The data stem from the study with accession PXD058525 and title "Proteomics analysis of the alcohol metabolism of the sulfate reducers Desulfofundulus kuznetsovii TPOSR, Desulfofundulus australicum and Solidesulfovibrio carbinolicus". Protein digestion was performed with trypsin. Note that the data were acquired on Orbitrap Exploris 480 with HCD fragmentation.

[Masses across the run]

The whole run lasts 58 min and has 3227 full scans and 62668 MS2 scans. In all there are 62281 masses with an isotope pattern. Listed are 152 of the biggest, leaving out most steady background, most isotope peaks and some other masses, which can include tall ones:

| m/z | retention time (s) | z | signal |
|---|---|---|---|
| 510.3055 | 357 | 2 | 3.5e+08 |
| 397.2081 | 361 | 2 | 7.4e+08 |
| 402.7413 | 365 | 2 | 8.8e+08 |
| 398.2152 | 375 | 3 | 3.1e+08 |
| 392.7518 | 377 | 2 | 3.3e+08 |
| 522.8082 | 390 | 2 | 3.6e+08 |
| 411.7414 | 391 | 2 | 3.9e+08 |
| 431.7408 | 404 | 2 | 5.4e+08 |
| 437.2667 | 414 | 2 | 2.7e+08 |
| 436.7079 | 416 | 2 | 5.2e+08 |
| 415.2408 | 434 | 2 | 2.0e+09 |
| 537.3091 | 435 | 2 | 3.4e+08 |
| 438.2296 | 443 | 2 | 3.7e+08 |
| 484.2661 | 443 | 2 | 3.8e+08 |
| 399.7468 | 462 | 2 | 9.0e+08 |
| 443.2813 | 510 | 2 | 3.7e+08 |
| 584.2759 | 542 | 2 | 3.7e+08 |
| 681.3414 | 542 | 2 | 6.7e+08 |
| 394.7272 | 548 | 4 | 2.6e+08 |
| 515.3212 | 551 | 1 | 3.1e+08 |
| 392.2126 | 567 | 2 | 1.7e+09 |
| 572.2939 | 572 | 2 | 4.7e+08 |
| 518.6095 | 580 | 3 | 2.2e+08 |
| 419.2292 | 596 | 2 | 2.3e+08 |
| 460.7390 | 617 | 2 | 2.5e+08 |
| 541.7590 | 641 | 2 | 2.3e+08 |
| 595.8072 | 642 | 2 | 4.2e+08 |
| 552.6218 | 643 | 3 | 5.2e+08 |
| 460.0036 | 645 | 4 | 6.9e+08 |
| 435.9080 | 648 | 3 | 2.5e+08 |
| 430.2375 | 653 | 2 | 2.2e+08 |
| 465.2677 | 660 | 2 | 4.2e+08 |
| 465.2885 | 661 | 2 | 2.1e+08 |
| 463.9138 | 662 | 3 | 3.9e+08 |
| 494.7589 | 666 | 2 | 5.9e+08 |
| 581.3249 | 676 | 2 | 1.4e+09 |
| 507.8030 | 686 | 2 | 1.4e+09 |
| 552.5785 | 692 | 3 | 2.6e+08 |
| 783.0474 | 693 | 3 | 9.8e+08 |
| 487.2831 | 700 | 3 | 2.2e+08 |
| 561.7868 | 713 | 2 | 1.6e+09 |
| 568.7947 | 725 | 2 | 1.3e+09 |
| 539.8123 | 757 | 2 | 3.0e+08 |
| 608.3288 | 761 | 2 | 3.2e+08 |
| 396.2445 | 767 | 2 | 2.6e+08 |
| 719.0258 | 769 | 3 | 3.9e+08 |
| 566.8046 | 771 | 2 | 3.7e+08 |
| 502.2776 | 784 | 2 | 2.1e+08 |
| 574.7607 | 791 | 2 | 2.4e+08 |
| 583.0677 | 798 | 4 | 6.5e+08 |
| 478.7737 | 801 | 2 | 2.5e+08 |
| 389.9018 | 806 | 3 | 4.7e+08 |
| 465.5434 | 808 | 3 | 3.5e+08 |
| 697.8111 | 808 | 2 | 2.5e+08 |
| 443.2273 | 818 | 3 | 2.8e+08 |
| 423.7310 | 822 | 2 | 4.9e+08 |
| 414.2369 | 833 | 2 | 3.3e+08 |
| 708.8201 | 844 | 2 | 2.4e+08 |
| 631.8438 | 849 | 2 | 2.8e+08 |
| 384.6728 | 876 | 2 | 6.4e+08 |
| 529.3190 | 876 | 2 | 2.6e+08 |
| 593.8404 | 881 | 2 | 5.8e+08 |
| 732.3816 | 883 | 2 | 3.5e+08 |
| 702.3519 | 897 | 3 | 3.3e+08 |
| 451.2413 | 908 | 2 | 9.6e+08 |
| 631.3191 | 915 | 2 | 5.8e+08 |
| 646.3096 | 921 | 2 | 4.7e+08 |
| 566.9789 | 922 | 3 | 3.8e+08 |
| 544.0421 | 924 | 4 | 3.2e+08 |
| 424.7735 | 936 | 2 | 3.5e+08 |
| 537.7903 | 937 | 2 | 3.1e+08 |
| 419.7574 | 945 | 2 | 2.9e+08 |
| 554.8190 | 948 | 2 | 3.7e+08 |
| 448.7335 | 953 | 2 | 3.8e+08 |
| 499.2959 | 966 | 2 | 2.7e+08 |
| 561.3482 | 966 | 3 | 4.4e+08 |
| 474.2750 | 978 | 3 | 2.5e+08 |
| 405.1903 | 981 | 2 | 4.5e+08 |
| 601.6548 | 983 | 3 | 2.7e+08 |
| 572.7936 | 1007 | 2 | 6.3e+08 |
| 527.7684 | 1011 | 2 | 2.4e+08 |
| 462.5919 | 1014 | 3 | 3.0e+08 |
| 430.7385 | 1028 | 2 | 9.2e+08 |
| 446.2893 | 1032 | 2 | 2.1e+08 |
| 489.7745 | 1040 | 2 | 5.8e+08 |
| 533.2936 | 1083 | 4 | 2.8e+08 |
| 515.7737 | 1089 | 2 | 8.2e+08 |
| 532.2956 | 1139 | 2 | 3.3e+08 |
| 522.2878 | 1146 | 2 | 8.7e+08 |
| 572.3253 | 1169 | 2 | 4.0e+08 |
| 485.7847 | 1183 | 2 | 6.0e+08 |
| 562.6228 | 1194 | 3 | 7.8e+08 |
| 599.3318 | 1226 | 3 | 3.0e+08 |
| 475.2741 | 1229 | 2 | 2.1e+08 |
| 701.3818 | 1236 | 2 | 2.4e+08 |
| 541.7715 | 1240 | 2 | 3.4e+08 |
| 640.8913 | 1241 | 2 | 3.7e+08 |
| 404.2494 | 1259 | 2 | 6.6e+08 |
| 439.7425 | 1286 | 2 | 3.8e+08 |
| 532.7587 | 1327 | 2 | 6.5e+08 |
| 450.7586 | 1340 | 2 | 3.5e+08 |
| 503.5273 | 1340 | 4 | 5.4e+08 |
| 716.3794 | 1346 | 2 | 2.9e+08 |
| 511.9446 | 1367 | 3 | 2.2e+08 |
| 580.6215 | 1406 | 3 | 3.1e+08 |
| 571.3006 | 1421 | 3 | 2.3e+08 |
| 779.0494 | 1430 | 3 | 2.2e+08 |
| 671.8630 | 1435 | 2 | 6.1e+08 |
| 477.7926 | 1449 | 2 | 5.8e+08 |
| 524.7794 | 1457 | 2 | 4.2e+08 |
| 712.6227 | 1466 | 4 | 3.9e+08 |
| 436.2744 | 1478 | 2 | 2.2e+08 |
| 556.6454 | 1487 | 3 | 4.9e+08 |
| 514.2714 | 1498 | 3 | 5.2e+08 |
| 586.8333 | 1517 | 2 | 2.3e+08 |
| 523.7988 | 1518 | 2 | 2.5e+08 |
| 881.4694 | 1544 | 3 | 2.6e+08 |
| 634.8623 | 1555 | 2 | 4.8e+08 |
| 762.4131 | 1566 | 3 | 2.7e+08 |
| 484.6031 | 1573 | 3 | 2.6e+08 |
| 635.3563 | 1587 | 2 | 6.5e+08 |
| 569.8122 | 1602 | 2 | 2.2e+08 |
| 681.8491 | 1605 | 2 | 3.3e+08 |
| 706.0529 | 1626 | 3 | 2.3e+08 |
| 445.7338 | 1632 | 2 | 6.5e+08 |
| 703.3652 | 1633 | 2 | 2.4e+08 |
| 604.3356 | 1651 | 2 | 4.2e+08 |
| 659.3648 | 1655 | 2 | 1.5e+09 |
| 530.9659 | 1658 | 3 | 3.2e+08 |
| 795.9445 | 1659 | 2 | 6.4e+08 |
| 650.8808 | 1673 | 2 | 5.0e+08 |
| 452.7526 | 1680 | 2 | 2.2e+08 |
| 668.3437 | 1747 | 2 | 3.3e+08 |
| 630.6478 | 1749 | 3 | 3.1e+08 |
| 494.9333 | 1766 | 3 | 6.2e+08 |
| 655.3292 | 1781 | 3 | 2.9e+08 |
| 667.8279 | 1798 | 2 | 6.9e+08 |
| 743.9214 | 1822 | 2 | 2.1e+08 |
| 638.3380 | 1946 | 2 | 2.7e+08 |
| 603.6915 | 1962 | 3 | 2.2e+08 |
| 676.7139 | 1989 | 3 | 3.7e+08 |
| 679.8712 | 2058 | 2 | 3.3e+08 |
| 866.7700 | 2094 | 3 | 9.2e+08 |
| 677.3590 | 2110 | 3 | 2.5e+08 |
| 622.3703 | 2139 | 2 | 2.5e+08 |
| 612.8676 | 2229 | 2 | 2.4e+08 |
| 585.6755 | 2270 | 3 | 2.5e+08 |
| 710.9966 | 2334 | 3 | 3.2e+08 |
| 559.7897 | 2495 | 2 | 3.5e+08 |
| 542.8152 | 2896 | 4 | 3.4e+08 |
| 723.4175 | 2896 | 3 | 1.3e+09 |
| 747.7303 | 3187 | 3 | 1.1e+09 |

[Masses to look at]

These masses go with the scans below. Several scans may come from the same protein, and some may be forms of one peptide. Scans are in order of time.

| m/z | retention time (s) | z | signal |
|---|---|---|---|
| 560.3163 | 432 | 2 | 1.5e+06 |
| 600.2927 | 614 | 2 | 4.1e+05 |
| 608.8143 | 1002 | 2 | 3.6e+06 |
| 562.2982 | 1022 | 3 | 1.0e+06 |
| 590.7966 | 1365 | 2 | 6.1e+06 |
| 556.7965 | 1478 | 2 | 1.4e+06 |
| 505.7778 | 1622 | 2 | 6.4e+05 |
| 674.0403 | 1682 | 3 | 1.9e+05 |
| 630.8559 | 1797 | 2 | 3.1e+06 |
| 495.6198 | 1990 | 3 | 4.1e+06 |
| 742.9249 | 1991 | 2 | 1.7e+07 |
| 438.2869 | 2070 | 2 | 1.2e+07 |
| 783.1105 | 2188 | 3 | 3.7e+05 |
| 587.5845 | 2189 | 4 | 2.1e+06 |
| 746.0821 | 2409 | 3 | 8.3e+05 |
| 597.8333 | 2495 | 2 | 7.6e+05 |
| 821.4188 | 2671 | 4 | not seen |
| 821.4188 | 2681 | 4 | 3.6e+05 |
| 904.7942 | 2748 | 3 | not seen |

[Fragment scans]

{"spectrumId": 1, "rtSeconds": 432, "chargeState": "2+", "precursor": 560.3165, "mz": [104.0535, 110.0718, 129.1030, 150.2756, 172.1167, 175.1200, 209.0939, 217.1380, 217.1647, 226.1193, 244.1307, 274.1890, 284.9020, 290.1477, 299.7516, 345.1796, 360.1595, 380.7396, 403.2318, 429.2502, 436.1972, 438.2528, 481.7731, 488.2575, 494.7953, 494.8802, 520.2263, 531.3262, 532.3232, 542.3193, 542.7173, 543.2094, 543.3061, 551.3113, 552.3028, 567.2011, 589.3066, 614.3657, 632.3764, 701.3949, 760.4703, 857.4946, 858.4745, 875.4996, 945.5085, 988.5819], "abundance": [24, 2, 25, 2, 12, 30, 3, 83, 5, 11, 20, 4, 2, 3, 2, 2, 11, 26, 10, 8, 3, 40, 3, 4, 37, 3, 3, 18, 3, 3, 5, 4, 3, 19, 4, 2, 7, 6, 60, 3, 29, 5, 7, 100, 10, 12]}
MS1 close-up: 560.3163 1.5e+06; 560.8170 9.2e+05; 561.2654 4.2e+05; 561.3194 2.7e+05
Putative peptide: MIDKTKLDR (0.99)
Protein: Uncharacterized protein (C3Y92_13795, A0A4P6HM06, Solidesulfovibrio carbinolicus)
Peak identities:
104.0535  imm M
175.1200  y1
217.1380  a2
244.1307  DK internal
290.1477  y2
345.1796  DKT internal
360.1595  b3
380.7396  y6 2+
403.2318  y3
429.2502  y7-H2O 2+
438.2528  y7 2+
488.2575  b4
494.7953  y8 2+
531.3262  y4
551.3113  precursor-H2O 2+
589.3066  b5
614.3657  y5-H2O
632.3764  y5
760.4703  y6
857.4946  y7-H2O
858.4745  y7-NH3
875.4996  y7
945.5085  b8
988.5819  y8

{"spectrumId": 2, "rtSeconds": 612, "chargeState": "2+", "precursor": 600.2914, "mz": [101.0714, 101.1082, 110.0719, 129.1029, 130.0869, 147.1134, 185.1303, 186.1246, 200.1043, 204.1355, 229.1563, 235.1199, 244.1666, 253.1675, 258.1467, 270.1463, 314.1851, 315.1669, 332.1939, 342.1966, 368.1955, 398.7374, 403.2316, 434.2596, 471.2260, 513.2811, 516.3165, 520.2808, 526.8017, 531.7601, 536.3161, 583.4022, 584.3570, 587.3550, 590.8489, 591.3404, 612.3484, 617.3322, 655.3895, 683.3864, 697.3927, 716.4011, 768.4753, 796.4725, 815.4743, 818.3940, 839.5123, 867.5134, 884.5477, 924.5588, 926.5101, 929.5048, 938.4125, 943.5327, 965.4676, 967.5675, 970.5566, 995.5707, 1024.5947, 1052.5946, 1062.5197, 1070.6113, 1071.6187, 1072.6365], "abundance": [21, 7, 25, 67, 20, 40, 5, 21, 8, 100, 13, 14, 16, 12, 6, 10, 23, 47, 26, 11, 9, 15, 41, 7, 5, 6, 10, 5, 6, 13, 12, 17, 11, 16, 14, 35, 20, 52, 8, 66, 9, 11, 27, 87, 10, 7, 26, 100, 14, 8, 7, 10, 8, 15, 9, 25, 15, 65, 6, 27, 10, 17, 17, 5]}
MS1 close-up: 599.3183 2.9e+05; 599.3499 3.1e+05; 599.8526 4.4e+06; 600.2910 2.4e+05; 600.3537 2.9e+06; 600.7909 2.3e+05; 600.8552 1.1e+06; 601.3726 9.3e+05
Putative peptide: HPFDTTADAPK (0.90)
Protein: Alpha/beta hydrolase (C3Y92_19250, A0A4P6HUS7, Solidesulfovibrio carbinolicus)
Peak identities:
101.1082  imm K
110.0719  imm H
129.1029  y1-H2O
130.0869  y1-NH3
147.1134  y1
235.1199  b2
244.1666  y2
531.7601  y10 2+
818.3940  y8
938.4125  b9-H2O
965.4676  y9
1062.5197  y10
Probable co-eluting peptide: LRENVALAQGK, 2+, precursor 599.85. Ions: y2 204.1355, y3 332.1939, y4 403.2316, b4 513.2811, y5 516.3165, y6 587.3550, b5 612.3484, b6 683.3864, b7 796.4725, b8 867.5134, y9 929.5048, b9 995.5707, b10 1052.5946

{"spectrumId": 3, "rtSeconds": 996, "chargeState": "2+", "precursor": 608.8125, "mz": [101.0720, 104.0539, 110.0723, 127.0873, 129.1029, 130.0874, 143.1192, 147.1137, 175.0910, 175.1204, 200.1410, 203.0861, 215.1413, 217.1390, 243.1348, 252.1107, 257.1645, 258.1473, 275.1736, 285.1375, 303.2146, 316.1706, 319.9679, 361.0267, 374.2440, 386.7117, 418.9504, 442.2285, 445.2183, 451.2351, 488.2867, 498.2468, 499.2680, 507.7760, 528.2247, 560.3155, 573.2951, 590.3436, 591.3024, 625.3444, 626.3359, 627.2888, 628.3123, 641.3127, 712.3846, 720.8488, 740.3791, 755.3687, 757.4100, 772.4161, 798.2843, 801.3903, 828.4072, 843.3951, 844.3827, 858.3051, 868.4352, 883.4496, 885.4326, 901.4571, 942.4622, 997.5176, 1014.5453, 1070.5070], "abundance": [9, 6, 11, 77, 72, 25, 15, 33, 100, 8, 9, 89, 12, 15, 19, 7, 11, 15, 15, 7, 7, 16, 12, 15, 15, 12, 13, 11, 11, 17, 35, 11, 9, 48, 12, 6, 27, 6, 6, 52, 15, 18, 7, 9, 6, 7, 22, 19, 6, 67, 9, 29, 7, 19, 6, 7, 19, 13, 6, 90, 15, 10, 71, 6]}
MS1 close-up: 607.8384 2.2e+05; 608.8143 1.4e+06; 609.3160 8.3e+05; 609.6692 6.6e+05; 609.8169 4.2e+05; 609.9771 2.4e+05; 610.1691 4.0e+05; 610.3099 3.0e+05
Putative peptide: AMIEFHNVQK (0.99)
Protein: Amino acid ABC transporter ATP-binding protein (C3Y92_19270, A0A4V0YRB9, Solidesulfovibrio carbinolicus)
Peak identities:
101.0720  imm Q
104.0539  imm M
110.0723  imm H
129.1029  y1-H2O
130.0874  y1-NH3
147.1137  y1
175.0910  a2
203.0861  b2
215.1413  IE-CO internal
243.1348  IE internal
252.1107  HN internal
257.1645  y2-H2O
258.1473  y2-NH3
275.1736  y2
285.1375  FH internal
316.1706  b3
374.2440  y3
386.7117  y6 2+
442.2285  y7-H2O 2+
445.2183  b4
451.2351  y7 2+
488.2867  y4
498.2468  FHNV internal
499.2680  y8-NH3 2+
507.7760  y8 2+
528.2247  EFHN internal
573.2951  y9 2+
625.3444  y5
772.4161  y6
843.3951  b7
883.4496  y7-H2O
901.4571  y7
942.4622  b8
997.5176  y8-NH3
1014.5453  y8
1070.5070  b9

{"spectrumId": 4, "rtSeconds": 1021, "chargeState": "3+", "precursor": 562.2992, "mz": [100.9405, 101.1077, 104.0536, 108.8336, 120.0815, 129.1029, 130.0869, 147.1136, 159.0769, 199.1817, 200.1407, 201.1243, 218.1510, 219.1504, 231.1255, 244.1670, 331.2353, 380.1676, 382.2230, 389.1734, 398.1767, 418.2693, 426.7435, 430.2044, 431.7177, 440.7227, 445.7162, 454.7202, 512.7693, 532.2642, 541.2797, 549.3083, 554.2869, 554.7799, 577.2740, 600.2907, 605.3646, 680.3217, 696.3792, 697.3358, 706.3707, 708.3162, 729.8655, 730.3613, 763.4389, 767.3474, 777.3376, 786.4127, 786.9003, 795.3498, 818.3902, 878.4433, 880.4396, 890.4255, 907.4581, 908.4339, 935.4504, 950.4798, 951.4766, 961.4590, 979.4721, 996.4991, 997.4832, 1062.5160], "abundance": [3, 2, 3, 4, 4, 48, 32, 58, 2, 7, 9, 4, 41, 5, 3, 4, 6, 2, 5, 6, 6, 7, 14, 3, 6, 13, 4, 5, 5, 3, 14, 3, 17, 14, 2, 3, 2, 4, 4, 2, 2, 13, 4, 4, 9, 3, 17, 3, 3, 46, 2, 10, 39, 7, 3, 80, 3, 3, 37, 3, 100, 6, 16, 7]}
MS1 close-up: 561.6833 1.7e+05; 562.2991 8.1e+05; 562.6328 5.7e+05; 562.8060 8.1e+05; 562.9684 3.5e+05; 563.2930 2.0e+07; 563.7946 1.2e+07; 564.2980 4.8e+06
Relative to scan 2, this peptide measures about 485.31 Da heavier. Recurring here: that scan's y1, y2, y8 and y10.
Putative peptide: LLMKHPFDTTADAPK (0.99)
Protein: Alpha/beta hydrolase (C3Y92_19250, A0A4P6HUS7, Solidesulfovibrio carbinolicus)
Peak identities:
101.1077  imm K
104.0536  imm M
120.0815  imm F
129.1029  y1-H2O
130.0869  y1-NH3
147.1136  y1
199.1817  a2
244.1670  y2
600.2907  y11 2+
605.3646  b5-H2O
729.8655  y13 2+
730.3613  y13 2+ M+1
818.3902  y8
1062.5160  y10

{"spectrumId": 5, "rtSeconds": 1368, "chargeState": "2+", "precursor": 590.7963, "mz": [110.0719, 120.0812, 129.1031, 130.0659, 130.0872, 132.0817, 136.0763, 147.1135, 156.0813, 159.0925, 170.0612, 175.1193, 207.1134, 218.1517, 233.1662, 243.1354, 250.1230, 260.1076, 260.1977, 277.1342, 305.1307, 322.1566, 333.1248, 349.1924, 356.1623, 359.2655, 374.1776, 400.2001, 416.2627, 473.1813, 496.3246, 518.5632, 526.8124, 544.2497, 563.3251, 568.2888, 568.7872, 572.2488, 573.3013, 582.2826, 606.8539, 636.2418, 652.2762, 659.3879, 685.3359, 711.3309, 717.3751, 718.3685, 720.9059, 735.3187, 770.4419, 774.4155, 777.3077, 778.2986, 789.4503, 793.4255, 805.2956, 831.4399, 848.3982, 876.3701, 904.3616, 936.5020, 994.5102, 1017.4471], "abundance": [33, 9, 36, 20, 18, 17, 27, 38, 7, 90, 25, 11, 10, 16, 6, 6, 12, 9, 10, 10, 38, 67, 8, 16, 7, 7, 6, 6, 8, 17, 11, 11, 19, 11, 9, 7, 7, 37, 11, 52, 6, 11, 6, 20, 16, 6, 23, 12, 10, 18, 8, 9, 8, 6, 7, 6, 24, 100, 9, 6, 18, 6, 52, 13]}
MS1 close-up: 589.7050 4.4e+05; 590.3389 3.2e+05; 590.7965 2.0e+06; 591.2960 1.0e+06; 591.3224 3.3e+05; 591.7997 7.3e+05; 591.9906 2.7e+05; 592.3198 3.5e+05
Putative peptide: WYGDYHVLK (0.99)
Protein: Amino acid ABC transporter ATP-binding protein (C3Y92_19270, A0A4V0YRB9, Solidesulfovibrio carbinolicus)
Peak identities:
110.0719  imm H
129.1031  y1-H2O
130.0872  y1-NH3
136.0763  imm Y
147.1135  y1
159.0925  imm W
260.1977  y2
322.1566  a2
359.2655  y3
400.2001  YHV internal
473.1813  GDYH internal
496.3246  y4
582.2826  precursor-NH3 2+
659.3879  y5
774.4155  y6
831.4399  y7
994.5102  y8

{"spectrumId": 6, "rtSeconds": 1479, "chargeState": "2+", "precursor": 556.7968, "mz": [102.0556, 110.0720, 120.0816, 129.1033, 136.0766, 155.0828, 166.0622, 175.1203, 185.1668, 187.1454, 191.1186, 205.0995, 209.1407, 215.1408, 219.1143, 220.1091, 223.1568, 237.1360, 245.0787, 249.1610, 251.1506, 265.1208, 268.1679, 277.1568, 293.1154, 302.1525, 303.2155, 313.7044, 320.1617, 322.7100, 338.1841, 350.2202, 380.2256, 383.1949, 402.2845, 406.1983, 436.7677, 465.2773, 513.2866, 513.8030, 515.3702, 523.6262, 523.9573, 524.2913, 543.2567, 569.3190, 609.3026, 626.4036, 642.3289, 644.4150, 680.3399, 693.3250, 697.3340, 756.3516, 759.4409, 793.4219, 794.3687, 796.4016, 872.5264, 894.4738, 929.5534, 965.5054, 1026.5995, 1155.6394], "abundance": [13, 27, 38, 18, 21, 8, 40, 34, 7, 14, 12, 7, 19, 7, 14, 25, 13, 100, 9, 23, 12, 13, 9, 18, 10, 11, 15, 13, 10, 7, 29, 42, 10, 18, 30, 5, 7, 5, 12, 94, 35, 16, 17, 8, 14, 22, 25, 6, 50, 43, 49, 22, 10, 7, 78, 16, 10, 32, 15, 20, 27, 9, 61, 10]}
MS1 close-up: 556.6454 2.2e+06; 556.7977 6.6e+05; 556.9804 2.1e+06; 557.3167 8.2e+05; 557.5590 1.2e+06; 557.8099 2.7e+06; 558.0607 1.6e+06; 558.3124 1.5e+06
Putative peptide: FATIAGVDYR (0.99)
Protein: Alpha/beta hydrolase (C3Y92_19250, A0A4P6HUS7, Solidesulfovibrio carbinolicus)
Peak identities:
120.0816  imm F
136.0766  imm Y
175.1203  y1
191.1186  a2
219.1143  b2
302.1525  b3-H2O
320.1617  b3
338.1841  y2
609.3026  y5
680.3399  y6
793.4219  y7
894.4738  y8
965.5054  y9
Probable co-eluting peptide: VHIYEPGLDELVKR, 3+, precursor 556.65. Ions: b2 237.1360, y2 303.2155, b3 350.2202, y3 402.2845, b4 513.2866, y4 515.3702, b5 642.3289, y5 644.4150, y6 759.4409, b7 796.4016, y7 872.5264, y9 1026.5995, y10 1155.6394

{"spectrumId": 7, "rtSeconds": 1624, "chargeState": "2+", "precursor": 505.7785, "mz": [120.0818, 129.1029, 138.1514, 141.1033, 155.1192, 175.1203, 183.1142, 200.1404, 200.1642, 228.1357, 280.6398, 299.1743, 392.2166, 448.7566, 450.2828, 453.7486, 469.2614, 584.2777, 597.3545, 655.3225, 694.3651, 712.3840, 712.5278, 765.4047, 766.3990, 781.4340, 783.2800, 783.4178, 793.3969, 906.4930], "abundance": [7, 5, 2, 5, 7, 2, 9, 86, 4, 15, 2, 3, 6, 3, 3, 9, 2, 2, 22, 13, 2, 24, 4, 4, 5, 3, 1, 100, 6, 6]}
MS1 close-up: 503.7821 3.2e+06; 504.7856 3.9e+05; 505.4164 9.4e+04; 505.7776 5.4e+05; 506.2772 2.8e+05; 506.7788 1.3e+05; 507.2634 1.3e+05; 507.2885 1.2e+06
Putative peptide: NIADFFRK (0.99)
Protein: Uncharacterized protein (C3Y92_13795, A0A4P6HM06, Solidesulfovibrio carbinolicus)
Peak identities:
120.0818  imm F
129.1029  y1-H2O
200.1404  a2
228.1357  b2
299.1743  b3
392.2166  y6 2+
448.7566  y7 2+
450.2828  y3
597.3545  y4
694.3651  y5-H2O
712.3840  y5
765.4047  y6-H2O
766.3990  y6-NH3
783.4178  y6

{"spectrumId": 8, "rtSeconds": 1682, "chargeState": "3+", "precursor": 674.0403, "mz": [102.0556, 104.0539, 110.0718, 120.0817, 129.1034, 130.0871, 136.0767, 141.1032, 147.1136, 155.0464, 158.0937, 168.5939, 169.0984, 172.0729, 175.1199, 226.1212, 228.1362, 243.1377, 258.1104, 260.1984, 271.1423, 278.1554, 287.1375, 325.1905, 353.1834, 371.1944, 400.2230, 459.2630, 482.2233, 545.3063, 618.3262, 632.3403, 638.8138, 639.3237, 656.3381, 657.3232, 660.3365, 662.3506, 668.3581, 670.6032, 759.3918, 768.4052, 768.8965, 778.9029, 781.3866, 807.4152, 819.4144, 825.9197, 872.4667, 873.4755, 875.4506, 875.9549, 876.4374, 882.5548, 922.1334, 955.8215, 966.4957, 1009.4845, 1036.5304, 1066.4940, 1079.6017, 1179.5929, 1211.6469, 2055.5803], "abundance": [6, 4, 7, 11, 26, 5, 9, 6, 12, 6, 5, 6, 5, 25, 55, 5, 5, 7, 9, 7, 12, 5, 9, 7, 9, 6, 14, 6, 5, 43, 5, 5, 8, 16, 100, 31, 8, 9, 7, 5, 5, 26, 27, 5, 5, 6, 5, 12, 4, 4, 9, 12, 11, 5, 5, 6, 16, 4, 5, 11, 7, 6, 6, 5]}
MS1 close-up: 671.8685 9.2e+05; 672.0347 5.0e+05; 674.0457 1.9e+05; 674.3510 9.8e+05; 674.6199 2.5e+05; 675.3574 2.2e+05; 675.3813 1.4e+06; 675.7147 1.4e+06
Putative peptide: no reliable match

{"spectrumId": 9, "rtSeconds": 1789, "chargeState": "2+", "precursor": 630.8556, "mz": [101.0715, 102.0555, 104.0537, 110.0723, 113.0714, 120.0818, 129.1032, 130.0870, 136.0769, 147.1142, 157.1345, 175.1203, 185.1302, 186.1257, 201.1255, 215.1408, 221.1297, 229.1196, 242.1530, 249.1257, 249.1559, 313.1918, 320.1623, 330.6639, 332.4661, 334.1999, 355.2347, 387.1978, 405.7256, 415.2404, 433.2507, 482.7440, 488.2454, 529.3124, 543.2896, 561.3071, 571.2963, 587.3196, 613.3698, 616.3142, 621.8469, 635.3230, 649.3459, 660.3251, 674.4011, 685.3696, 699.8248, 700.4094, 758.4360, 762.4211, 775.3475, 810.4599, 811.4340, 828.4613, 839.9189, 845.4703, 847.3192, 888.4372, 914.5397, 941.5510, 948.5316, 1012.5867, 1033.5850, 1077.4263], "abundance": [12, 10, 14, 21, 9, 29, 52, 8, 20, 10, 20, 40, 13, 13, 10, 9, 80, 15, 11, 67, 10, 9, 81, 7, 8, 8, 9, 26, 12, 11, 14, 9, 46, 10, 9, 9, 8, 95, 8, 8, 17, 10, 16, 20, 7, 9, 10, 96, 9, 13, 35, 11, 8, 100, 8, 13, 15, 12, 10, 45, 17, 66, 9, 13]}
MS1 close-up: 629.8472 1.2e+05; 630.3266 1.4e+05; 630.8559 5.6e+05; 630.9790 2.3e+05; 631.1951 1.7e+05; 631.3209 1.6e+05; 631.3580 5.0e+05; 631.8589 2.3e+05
Putative peptide: TFALQIVTPDR (0.99)
Protein: ATP synthase epsilon chain (atpC, A0A4P6HP31, Solidesulfovibrio carbinolicus)
Peak identities:
101.0715  imm Q
120.0818  imm F
157.1345  AL-CO internal
175.1203  y1
185.1302  AL internal
201.1255  VT internal
221.1297  a2
242.1530  LQ internal
249.1257  b2
313.1918  ALQ internal
320.1623  b3
355.2347  LQI internal
387.1978  y3
405.7256  y7-H2O 2+
415.2404  b4-H2O
433.2507  b4
488.2454  y4
543.2896  b5-H2O
561.3071  b5
587.3196  y5
621.8469  precursor-H2O 2+
674.4011  b6
700.4094  y6
810.4599  y7-H2O
811.4340  y7-NH3
828.4613  y7
941.5510  y8
1012.5867  y9

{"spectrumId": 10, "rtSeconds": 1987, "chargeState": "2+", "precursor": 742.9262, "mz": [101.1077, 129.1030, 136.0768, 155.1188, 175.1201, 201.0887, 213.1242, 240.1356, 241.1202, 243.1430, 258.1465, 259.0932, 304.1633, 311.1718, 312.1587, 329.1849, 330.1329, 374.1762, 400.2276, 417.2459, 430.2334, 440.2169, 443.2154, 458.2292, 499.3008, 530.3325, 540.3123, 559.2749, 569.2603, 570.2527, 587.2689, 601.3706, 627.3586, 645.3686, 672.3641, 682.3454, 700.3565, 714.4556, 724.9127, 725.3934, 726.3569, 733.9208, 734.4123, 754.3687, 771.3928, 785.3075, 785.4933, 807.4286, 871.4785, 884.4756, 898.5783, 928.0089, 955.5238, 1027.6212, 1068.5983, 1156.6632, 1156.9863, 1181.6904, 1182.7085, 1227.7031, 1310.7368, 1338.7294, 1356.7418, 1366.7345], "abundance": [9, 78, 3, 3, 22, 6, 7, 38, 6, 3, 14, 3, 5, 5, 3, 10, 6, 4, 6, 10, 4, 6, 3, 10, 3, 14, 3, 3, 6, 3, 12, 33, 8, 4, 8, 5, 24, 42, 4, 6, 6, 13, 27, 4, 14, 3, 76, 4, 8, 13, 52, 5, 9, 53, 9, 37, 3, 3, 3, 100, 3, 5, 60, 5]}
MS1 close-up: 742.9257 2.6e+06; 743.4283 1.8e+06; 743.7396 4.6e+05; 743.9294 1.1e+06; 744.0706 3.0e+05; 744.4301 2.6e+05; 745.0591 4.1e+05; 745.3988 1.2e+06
Putative peptide: KEAEELALALLER (0.99)
Protein: Amino acid ABC transporter ATP-binding protein (C3Y92_19270, A0A4V0YRB9, Solidesulfovibrio carbinolicus)
Peak identities:
101.1077  a1
175.1201  y1
201.0887  EA internal
240.1356  b2-H2O
241.1202  b2-NH3
258.1465  b2
259.0932  EE internal
304.1633  y2
311.1718  b3-H2O
312.1587  b3-NH3
329.1849  b3
330.1329  EAE internal
417.2459  y3
430.2334  a4
440.2169  b4-H2O
443.2154  AEEL internal
458.2292  b4
530.3325  y4
559.2749  a5
569.2603  b5-H2O
587.2689  b5
601.3706  y5
672.3641  a6
682.3454  b6-H2O
700.3565  b6
714.4556  y6
733.9208  precursor-H2O 2+
734.4123  precursor-NH3 2+
754.3687  b7-NH3
771.3928  b7
785.4933  y7
884.4756  b8
898.5783  y8
955.5238  b9
1027.6212  y9
1068.5983  b10
1156.6632  y10
1181.6904  b11
1227.7031  y11
1310.7368  b12
1338.7294  y12-H2O
1356.7418  y12

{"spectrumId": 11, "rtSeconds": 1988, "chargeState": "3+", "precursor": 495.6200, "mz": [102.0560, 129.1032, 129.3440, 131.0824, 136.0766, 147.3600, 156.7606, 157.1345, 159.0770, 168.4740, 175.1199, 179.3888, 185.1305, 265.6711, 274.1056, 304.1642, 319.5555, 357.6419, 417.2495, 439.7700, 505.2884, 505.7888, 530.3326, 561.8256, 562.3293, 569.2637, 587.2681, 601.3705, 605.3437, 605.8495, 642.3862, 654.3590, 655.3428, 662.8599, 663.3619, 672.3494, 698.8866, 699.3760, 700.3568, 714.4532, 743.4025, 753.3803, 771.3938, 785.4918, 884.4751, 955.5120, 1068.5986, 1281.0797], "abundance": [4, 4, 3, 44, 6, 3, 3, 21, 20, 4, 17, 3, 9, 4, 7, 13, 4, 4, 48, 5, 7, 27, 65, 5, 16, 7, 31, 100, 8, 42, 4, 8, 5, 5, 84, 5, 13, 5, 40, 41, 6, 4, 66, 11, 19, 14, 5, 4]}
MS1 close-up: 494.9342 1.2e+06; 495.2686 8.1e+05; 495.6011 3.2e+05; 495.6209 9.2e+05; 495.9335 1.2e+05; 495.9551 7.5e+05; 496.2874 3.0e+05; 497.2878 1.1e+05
Same neutral mass as scan 10, in a different charge state and at about the same time. Recurring here: scan 10's b10, y1, y2, y3, y4, y5, y6 and y7.
Putative peptide: KEAEELALALLER (0.99)
Protein: Amino acid ABC transporter ATP-binding protein (C3Y92_19270, A0A4V0YRB9, Solidesulfovibrio carbinolicus)
Peak identities:
102.0560  imm E
157.1345  LA-CO internal
175.1199  y1
185.1305  LA internal
265.6711  y4 2+
304.1642  y2
417.2495  y3
530.3326  y4
569.2637  b5-H2O
587.2681  b5
601.3705  y5
605.3437  y11-H2O 2+
605.8495  y11-NH3 2+
700.3568  b6
714.4532  y6
743.4025  a7
753.3803  b7-H2O
771.3938  b7
785.4918  y7
884.4751  b8
955.5120  b9
1068.5986  b10

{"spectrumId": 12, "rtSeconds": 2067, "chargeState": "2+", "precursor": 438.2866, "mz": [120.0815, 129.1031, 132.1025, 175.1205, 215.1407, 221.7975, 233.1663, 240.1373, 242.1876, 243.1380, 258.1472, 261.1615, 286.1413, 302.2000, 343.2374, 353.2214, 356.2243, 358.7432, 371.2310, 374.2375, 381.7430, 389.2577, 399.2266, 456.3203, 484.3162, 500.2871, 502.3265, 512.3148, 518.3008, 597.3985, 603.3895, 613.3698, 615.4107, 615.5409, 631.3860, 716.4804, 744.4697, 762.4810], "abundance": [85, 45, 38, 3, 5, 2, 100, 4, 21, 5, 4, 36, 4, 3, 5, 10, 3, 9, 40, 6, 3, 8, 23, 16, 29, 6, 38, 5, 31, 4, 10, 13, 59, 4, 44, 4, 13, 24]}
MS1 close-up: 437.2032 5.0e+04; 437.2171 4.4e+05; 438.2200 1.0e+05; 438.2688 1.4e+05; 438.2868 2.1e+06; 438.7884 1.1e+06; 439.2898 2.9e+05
Putative peptide: LFLKEIL (0.85)
Protein: Amino acid ABC transporter ATP-binding protein (C3Y92_19270, A0A4V0YRB9, Solidesulfovibrio carbinolicus)
Peak identities:
120.0815  imm F
132.1025  y1
233.1663  a2
240.1373  KE-H2O internal
242.1876  LK internal
258.1472  KE internal
261.1615  b2
353.2214  LKE-H2O internal
356.2243  y3-H2O
371.2310  LKE internal
381.7430  y6 2+
389.2577  FLK internal
484.3162  y4-H2O
502.3265  y4
518.3008  FLKE internal
597.3985  y5-H2O
603.3895  a5
613.3698  b5-H2O
615.4107  y5
631.3860  b5
744.4697  b6
762.4810  y6

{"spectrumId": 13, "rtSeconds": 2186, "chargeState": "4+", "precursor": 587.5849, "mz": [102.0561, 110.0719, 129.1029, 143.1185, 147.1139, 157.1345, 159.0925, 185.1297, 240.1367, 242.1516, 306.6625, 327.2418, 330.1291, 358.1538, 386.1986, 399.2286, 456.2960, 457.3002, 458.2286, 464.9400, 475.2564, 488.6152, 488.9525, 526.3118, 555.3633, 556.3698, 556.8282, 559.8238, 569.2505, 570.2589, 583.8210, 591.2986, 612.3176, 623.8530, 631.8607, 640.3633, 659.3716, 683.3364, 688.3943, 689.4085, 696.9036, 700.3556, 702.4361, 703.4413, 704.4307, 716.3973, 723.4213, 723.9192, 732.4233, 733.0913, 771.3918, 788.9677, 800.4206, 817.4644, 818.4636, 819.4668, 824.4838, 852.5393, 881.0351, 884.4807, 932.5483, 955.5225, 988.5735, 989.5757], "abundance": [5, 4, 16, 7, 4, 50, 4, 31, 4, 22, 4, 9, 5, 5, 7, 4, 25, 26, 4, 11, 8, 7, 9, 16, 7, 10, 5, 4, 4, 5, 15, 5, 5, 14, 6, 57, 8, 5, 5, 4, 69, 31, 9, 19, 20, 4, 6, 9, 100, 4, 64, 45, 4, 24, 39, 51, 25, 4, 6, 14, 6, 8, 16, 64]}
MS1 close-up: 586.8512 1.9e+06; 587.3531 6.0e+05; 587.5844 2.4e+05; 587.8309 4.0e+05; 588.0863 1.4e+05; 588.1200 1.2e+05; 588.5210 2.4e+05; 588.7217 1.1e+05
Relative to scan 11, the neutral mass is about 862.47 Da heavier. The peaks in common include scan 11's b6, b7, b8 and b9. Shifted by that mass, divided by the ion's charge: that scan's y4 2+ to 696.9036 (y12 2+ here).
Putative peptide: KEAEELALALLERVGIHEQAK (0.99)
Protein: Amino acid ABC transporter ATP-binding protein (C3Y92_19270, A0A4V0YRB9, Solidesulfovibrio carbinolicus)
Peak identities:
102.0561  imm E
110.0719  imm H
129.1029  y1-H2O
147.1139  y1
240.1367  b2-H2O
306.6625  y5 2+
330.1291  EAE internal
386.1986  b7 2+
458.2286  b4
464.9400  y12 3+
475.2564  y4
488.6152  y13 3+
488.9525  y13 3+ M+1
526.3118  y14 3+
569.2505  b5-H2O
583.8210  y10 2+
612.3176  y5
631.8607  y11-NH3 2+
640.3633  y11 2+
683.3364  b6-NH3
688.3943  y12-NH3 2+
696.9036  y12 2+
700.3556  b6
723.4213  y13-H2O 2+
723.9192  y13-NH3 2+
732.4233  y13 2+
771.3918  b7
788.9677  y14 2+
824.4838  y15 2+
881.0351  y16 2+
884.4807  b8
955.5225  b9
Probable co-eluting peptide: ALGLDFVPLAR, 2+, precursor 586.35. Ions: b2 185.1297, b3 242.1516, y4 456.2960, y5 555.3633, y6 702.4361, b7 716.3973, y7 817.4644

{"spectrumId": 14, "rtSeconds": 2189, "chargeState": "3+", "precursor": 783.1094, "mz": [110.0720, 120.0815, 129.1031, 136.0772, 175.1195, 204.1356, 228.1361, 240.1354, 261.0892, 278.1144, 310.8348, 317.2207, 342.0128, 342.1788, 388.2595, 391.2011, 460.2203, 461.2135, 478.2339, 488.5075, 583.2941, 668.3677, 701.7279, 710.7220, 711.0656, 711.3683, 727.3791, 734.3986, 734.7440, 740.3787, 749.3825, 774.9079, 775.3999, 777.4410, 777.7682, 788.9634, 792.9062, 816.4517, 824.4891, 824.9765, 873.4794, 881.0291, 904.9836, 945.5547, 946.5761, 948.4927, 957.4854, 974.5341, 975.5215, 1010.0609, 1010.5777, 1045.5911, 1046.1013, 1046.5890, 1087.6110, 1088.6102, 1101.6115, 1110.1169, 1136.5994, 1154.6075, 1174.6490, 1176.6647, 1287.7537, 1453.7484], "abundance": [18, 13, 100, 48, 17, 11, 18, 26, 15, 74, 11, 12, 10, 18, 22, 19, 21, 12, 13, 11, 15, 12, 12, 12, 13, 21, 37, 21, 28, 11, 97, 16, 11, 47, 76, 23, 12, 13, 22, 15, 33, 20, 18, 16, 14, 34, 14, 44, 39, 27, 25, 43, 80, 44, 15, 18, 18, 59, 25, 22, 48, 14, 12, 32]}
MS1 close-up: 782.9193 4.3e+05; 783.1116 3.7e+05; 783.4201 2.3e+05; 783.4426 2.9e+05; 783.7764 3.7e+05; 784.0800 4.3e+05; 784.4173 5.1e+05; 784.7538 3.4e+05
Same neutral mass as scan 13, in a different charge state and at about the same time. Recurring here: that scan's y14 2+, y15 2+ and y16 2+.
Putative peptide: KEAEELALALLERVGIHEQAK (0.90)
Protein: Amino acid ABC transporter ATP-binding protein (C3Y92_19270, A0A4V0YRB9, Solidesulfovibrio carbinolicus)
Peak identities:
110.0720  imm H
129.1031  y1-H2O
240.1354  b2-H2O
777.4410  precursor-NH3 3+
788.9634  y14 2+
824.4891  y15 2+
881.0291  y16 2+
945.5547  y17 2+
1010.0609  y18 2+
1045.5911  y19 2+
1046.1013  y19 2+ M+1
1101.6115  y20-NH3 2+
1110.1169  y20 2+
Probable co-eluting peptide: YNLSLTGDDVVALGK, 2+, precursor 782.92. Ions: y2 204.1356, b2 278.1144, y3 317.2207, y4 388.2595, b3 391.2011, b4 478.2339, y8 816.4517, y9 873.4794, y11 1087.6110

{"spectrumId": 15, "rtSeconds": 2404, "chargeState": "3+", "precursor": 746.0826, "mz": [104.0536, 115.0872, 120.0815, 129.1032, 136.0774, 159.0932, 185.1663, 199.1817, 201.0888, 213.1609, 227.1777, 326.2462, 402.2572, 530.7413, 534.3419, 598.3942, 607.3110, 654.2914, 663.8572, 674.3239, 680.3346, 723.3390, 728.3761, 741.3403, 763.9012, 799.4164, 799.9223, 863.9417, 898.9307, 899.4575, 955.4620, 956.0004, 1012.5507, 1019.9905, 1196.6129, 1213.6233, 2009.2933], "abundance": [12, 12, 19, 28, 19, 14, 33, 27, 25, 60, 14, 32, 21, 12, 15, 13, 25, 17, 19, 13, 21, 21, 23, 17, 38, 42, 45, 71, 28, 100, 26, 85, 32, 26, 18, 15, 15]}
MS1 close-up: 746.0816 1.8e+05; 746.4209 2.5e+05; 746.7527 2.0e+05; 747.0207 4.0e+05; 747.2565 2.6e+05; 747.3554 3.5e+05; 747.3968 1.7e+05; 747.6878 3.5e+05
Putative peptide: VLILAEAAELPEEIDIDRAR (0.99)
Protein: ATP synthase epsilon chain (atpC, A0A4P6HP31, Solidesulfovibrio carbinolicus)
Peak identities:
185.1663  a2
199.1817  LI-CO internal
201.0888  AE internal
213.1609  b2
227.1777  LI internal
326.2462  b3
402.2572  y3
607.3110  y10 2+
663.8572  y11 2+
728.3761  y12 2+
763.9012  y13 2+
799.4164  y14 2+
799.9223  y14 2+ M+1
863.9417  y15 2+
899.4575  y16 2+
956.0004  y17 2+
1012.5507  y18 2+
1213.6233  y10

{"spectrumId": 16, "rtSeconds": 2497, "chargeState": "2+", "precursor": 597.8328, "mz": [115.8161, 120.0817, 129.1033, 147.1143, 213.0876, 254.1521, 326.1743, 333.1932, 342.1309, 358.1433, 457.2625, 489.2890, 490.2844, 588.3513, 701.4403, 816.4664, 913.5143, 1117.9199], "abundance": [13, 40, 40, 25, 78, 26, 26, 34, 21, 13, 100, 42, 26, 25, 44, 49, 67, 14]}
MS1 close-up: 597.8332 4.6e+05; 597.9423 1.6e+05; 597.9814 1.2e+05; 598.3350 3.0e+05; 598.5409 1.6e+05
Putative peptide: no confident match

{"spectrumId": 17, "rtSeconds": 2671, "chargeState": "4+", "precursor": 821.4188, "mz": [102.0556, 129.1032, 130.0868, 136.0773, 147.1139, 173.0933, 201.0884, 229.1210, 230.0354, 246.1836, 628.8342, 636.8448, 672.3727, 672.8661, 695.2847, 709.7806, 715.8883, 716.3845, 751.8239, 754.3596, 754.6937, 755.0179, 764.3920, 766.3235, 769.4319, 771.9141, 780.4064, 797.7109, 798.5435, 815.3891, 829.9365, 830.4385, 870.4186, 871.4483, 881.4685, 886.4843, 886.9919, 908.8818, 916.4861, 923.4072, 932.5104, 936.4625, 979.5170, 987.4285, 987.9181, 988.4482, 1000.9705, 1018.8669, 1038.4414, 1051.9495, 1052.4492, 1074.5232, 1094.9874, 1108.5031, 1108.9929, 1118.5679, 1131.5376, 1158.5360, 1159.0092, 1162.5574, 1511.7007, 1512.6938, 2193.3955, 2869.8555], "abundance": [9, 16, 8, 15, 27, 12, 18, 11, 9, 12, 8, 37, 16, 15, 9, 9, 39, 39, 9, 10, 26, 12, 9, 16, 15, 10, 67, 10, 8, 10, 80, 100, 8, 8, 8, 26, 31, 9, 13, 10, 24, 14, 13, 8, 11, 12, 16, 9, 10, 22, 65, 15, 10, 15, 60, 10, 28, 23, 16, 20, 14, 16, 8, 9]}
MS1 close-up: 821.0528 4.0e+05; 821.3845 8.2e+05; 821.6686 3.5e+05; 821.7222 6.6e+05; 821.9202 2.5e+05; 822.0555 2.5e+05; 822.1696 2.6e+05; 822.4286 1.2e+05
Putative peptide: EVADRVVFMDYGEIVESAPPLEFFRNPR (0.90)
Protein: Amino acid ABC transporter ATP-binding protein (C3Y92_19270, A0A4V0YRB9, Solidesulfovibrio carbinolicus)
Peak identities:
102.0556  a1
136.0773  imm Y
229.1210  b2
636.8448  y10 2+
672.3727  y11 2+
715.8883  y12 2+
716.3845  y12 2+ M+1
764.3920  y26 4+
769.4319  b7
780.4064  y13 2+
829.9365  y14 2+
830.4385  y14 2+ M+1
886.4843  y15 2+
886.9919  y15 2+ M+1
916.4861  b8
979.5170  y17 2+
1018.8669  y26 3+
1118.5679  y19 2+
1162.5574  b10
1511.7007  b13
1512.6938  b13 M+1

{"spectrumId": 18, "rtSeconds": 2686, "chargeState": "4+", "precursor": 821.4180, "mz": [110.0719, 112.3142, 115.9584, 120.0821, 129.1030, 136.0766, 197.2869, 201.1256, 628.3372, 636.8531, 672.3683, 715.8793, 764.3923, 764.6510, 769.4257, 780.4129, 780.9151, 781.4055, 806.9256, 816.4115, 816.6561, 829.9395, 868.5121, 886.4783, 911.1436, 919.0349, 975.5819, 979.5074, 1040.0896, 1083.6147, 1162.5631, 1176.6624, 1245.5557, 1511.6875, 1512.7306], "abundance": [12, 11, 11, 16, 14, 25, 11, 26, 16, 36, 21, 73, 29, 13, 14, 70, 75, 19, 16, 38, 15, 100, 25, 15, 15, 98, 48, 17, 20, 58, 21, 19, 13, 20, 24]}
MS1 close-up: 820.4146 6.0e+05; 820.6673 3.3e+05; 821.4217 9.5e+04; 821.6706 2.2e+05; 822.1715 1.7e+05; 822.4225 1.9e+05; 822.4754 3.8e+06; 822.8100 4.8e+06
Same precursor as scan 17 and at about the same time. Shared peaks include scan 17's y10 2+, y11 2+, y12 2+, y13 2+, y14 2+, y15 2+, y17 2+ and y26 4+.
Putative peptide: EVADRVVFMDYGEIVESAPPLEFFRNPR (0.90)
Protein: Amino acid ABC transporter ATP-binding protein (C3Y92_19270, A0A4V0YRB9, Solidesulfovibrio carbinolicus)
Peak identities:
120.0821  imm F
136.0766  imm Y
201.1256  a2
628.3372  y10-NH3 2+
636.8531  y10 2+
672.3683  y11 2+
715.8793  y12 2+
764.3923  y26 4+
769.4257  b7
780.4129  y13 2+
780.9151  y13 2+ M+1
829.9395  y14 2+
886.4783  y15 2+
979.5074  y17 2+
1162.5631  b10
1511.6875  b13

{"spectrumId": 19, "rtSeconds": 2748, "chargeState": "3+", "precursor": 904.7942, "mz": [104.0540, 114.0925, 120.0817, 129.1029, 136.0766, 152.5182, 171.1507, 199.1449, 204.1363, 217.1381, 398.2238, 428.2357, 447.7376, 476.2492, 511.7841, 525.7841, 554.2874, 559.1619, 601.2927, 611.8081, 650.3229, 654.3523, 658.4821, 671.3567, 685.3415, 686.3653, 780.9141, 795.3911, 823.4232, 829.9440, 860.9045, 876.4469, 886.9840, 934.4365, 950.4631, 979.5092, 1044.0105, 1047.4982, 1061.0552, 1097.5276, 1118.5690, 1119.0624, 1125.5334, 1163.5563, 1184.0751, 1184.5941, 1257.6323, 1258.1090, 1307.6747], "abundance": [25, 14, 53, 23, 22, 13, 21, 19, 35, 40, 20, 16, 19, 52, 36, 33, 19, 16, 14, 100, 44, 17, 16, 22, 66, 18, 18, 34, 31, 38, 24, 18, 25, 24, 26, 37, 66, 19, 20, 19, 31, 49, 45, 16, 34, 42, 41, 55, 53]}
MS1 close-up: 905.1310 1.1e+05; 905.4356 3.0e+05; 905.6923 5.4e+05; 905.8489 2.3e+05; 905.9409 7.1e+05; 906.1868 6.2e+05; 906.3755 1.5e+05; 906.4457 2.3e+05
Against scan 18, this peptide measures about 570.28 Da lighter. Shared peaks include that scan's y14 2+ and y17 2+. Moved by the same mass: scan 18's b7 to 199.1449 (b2 here).
Putative peptide: VVFMDYGEIVESAPPLEFFRNPR (0.90)
Protein: Amino acid ABC transporter ATP-binding protein (C3Y92_19270, A0A4V0YRB9, Solidesulfovibrio carbinolicus)
Peak identities:
104.0540  imm M
120.0817  imm F
136.0766  imm Y
171.1507  a2
199.1449  b2
829.9440  y14 2+
979.5092  y17 2+
1061.0552  y18 2+
1118.5690  y19 2+
1119.0624  y19 2+ M+1
1184.0751  y20 2+
1257.6323  y21 2+

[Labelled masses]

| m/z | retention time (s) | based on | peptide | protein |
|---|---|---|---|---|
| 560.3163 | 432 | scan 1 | MIDKTKLDR | Uncharacterized protein (A0A4P6HM06) |
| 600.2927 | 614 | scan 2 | HPFDTTADAPK | Alpha/beta hydrolase (A0A4P6HUS7) |
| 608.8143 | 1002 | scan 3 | AMIEFHNVQK | Amino acid ABC transporter ATP-binding protein (A0A4V0YRB9) |
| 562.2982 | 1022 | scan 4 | LLMKHPFDTTADAPK | Alpha/beta hydrolase (A0A4P6HUS7) |
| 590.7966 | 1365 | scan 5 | WYGDYHVLK | Amino acid ABC transporter ATP-binding protein (A0A4V0YRB9) |
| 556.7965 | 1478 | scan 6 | FATIAGVDYR | Alpha/beta hydrolase (A0A4P6HUS7) |
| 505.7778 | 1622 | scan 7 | NIADFFRK | Uncharacterized protein (A0A4P6HM06) |
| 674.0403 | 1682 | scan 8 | unknown | - |
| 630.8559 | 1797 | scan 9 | TFALQIVTPDR | atpC |
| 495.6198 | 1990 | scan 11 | KEAEELALALLER | Amino acid ABC transporter ATP-binding protein (A0A4V0YRB9) |
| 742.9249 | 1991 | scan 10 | KEAEELALALLER | Amino acid ABC transporter ATP-binding protein (A0A4V0YRB9) |
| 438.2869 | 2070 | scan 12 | LFLKEIL | Amino acid ABC transporter ATP-binding protein (A0A4V0YRB9) |
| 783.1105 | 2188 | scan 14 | KEAEELALALLERVGIHEQAK | Amino acid ABC transporter ATP-binding protein (A0A4V0YRB9) |
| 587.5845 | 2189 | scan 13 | KEAEELALALLERVGIHEQAK | Amino acid ABC transporter ATP-binding protein (A0A4V0YRB9) |
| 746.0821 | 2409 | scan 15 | VLILAEAAELPEEIDIDRAR | atpC |
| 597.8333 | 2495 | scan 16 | unknown | - |
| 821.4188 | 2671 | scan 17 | EVADRVVFMDYGEIVESAPPLEFFRNPR | Amino acid ABC transporter ATP-binding protein (A0A4V0YRB9) |
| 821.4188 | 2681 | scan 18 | EVADRVVFMDYGEIVESAPPLEFFRNPR | Amino acid ABC transporter ATP-binding protein (A0A4V0YRB9) |
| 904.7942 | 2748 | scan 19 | VVFMDYGEIVESAPPLEFFRNPR | Amino acid ABC transporter ATP-binding protein (A0A4V0YRB9) |

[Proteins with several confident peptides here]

- Scans 1 and 7: 2 peptides of Uncharacterized protein (C3Y92_13795, A0A4P6HM06, Solidesulfovibrio carbinolicus). These scans cover residues 1-9 and 92-99 of its 139 residues.
- Scans 2, 4 and 6: 3 peptides of Alpha/beta hydrolase (C3Y92_19250, A0A4P6HUS7, Solidesulfovibrio carbinolicus). These scans cover residues 104-113 and 196-210 of its 275 residues.
- Scans 3, 5, 10, 11, 12, 13, 14, 17, 18 and 19: 7 peptides of Amino acid ABC transporter ATP-binding protein (C3Y92_19270, A0A4V0YRB9, Solidesulfovibrio carbinolicus). These scans cover residues 2-20, 113-133, 203-230 and 236-242 of its 242 residues.
- Scans 9 and 15: 2 peptides of ATP synthase epsilon chain (atpC, A0A4P6HP31, Solidesulfovibrio carbinolicus). These scans cover residues 4-14 and 76-95 of its 143 residues.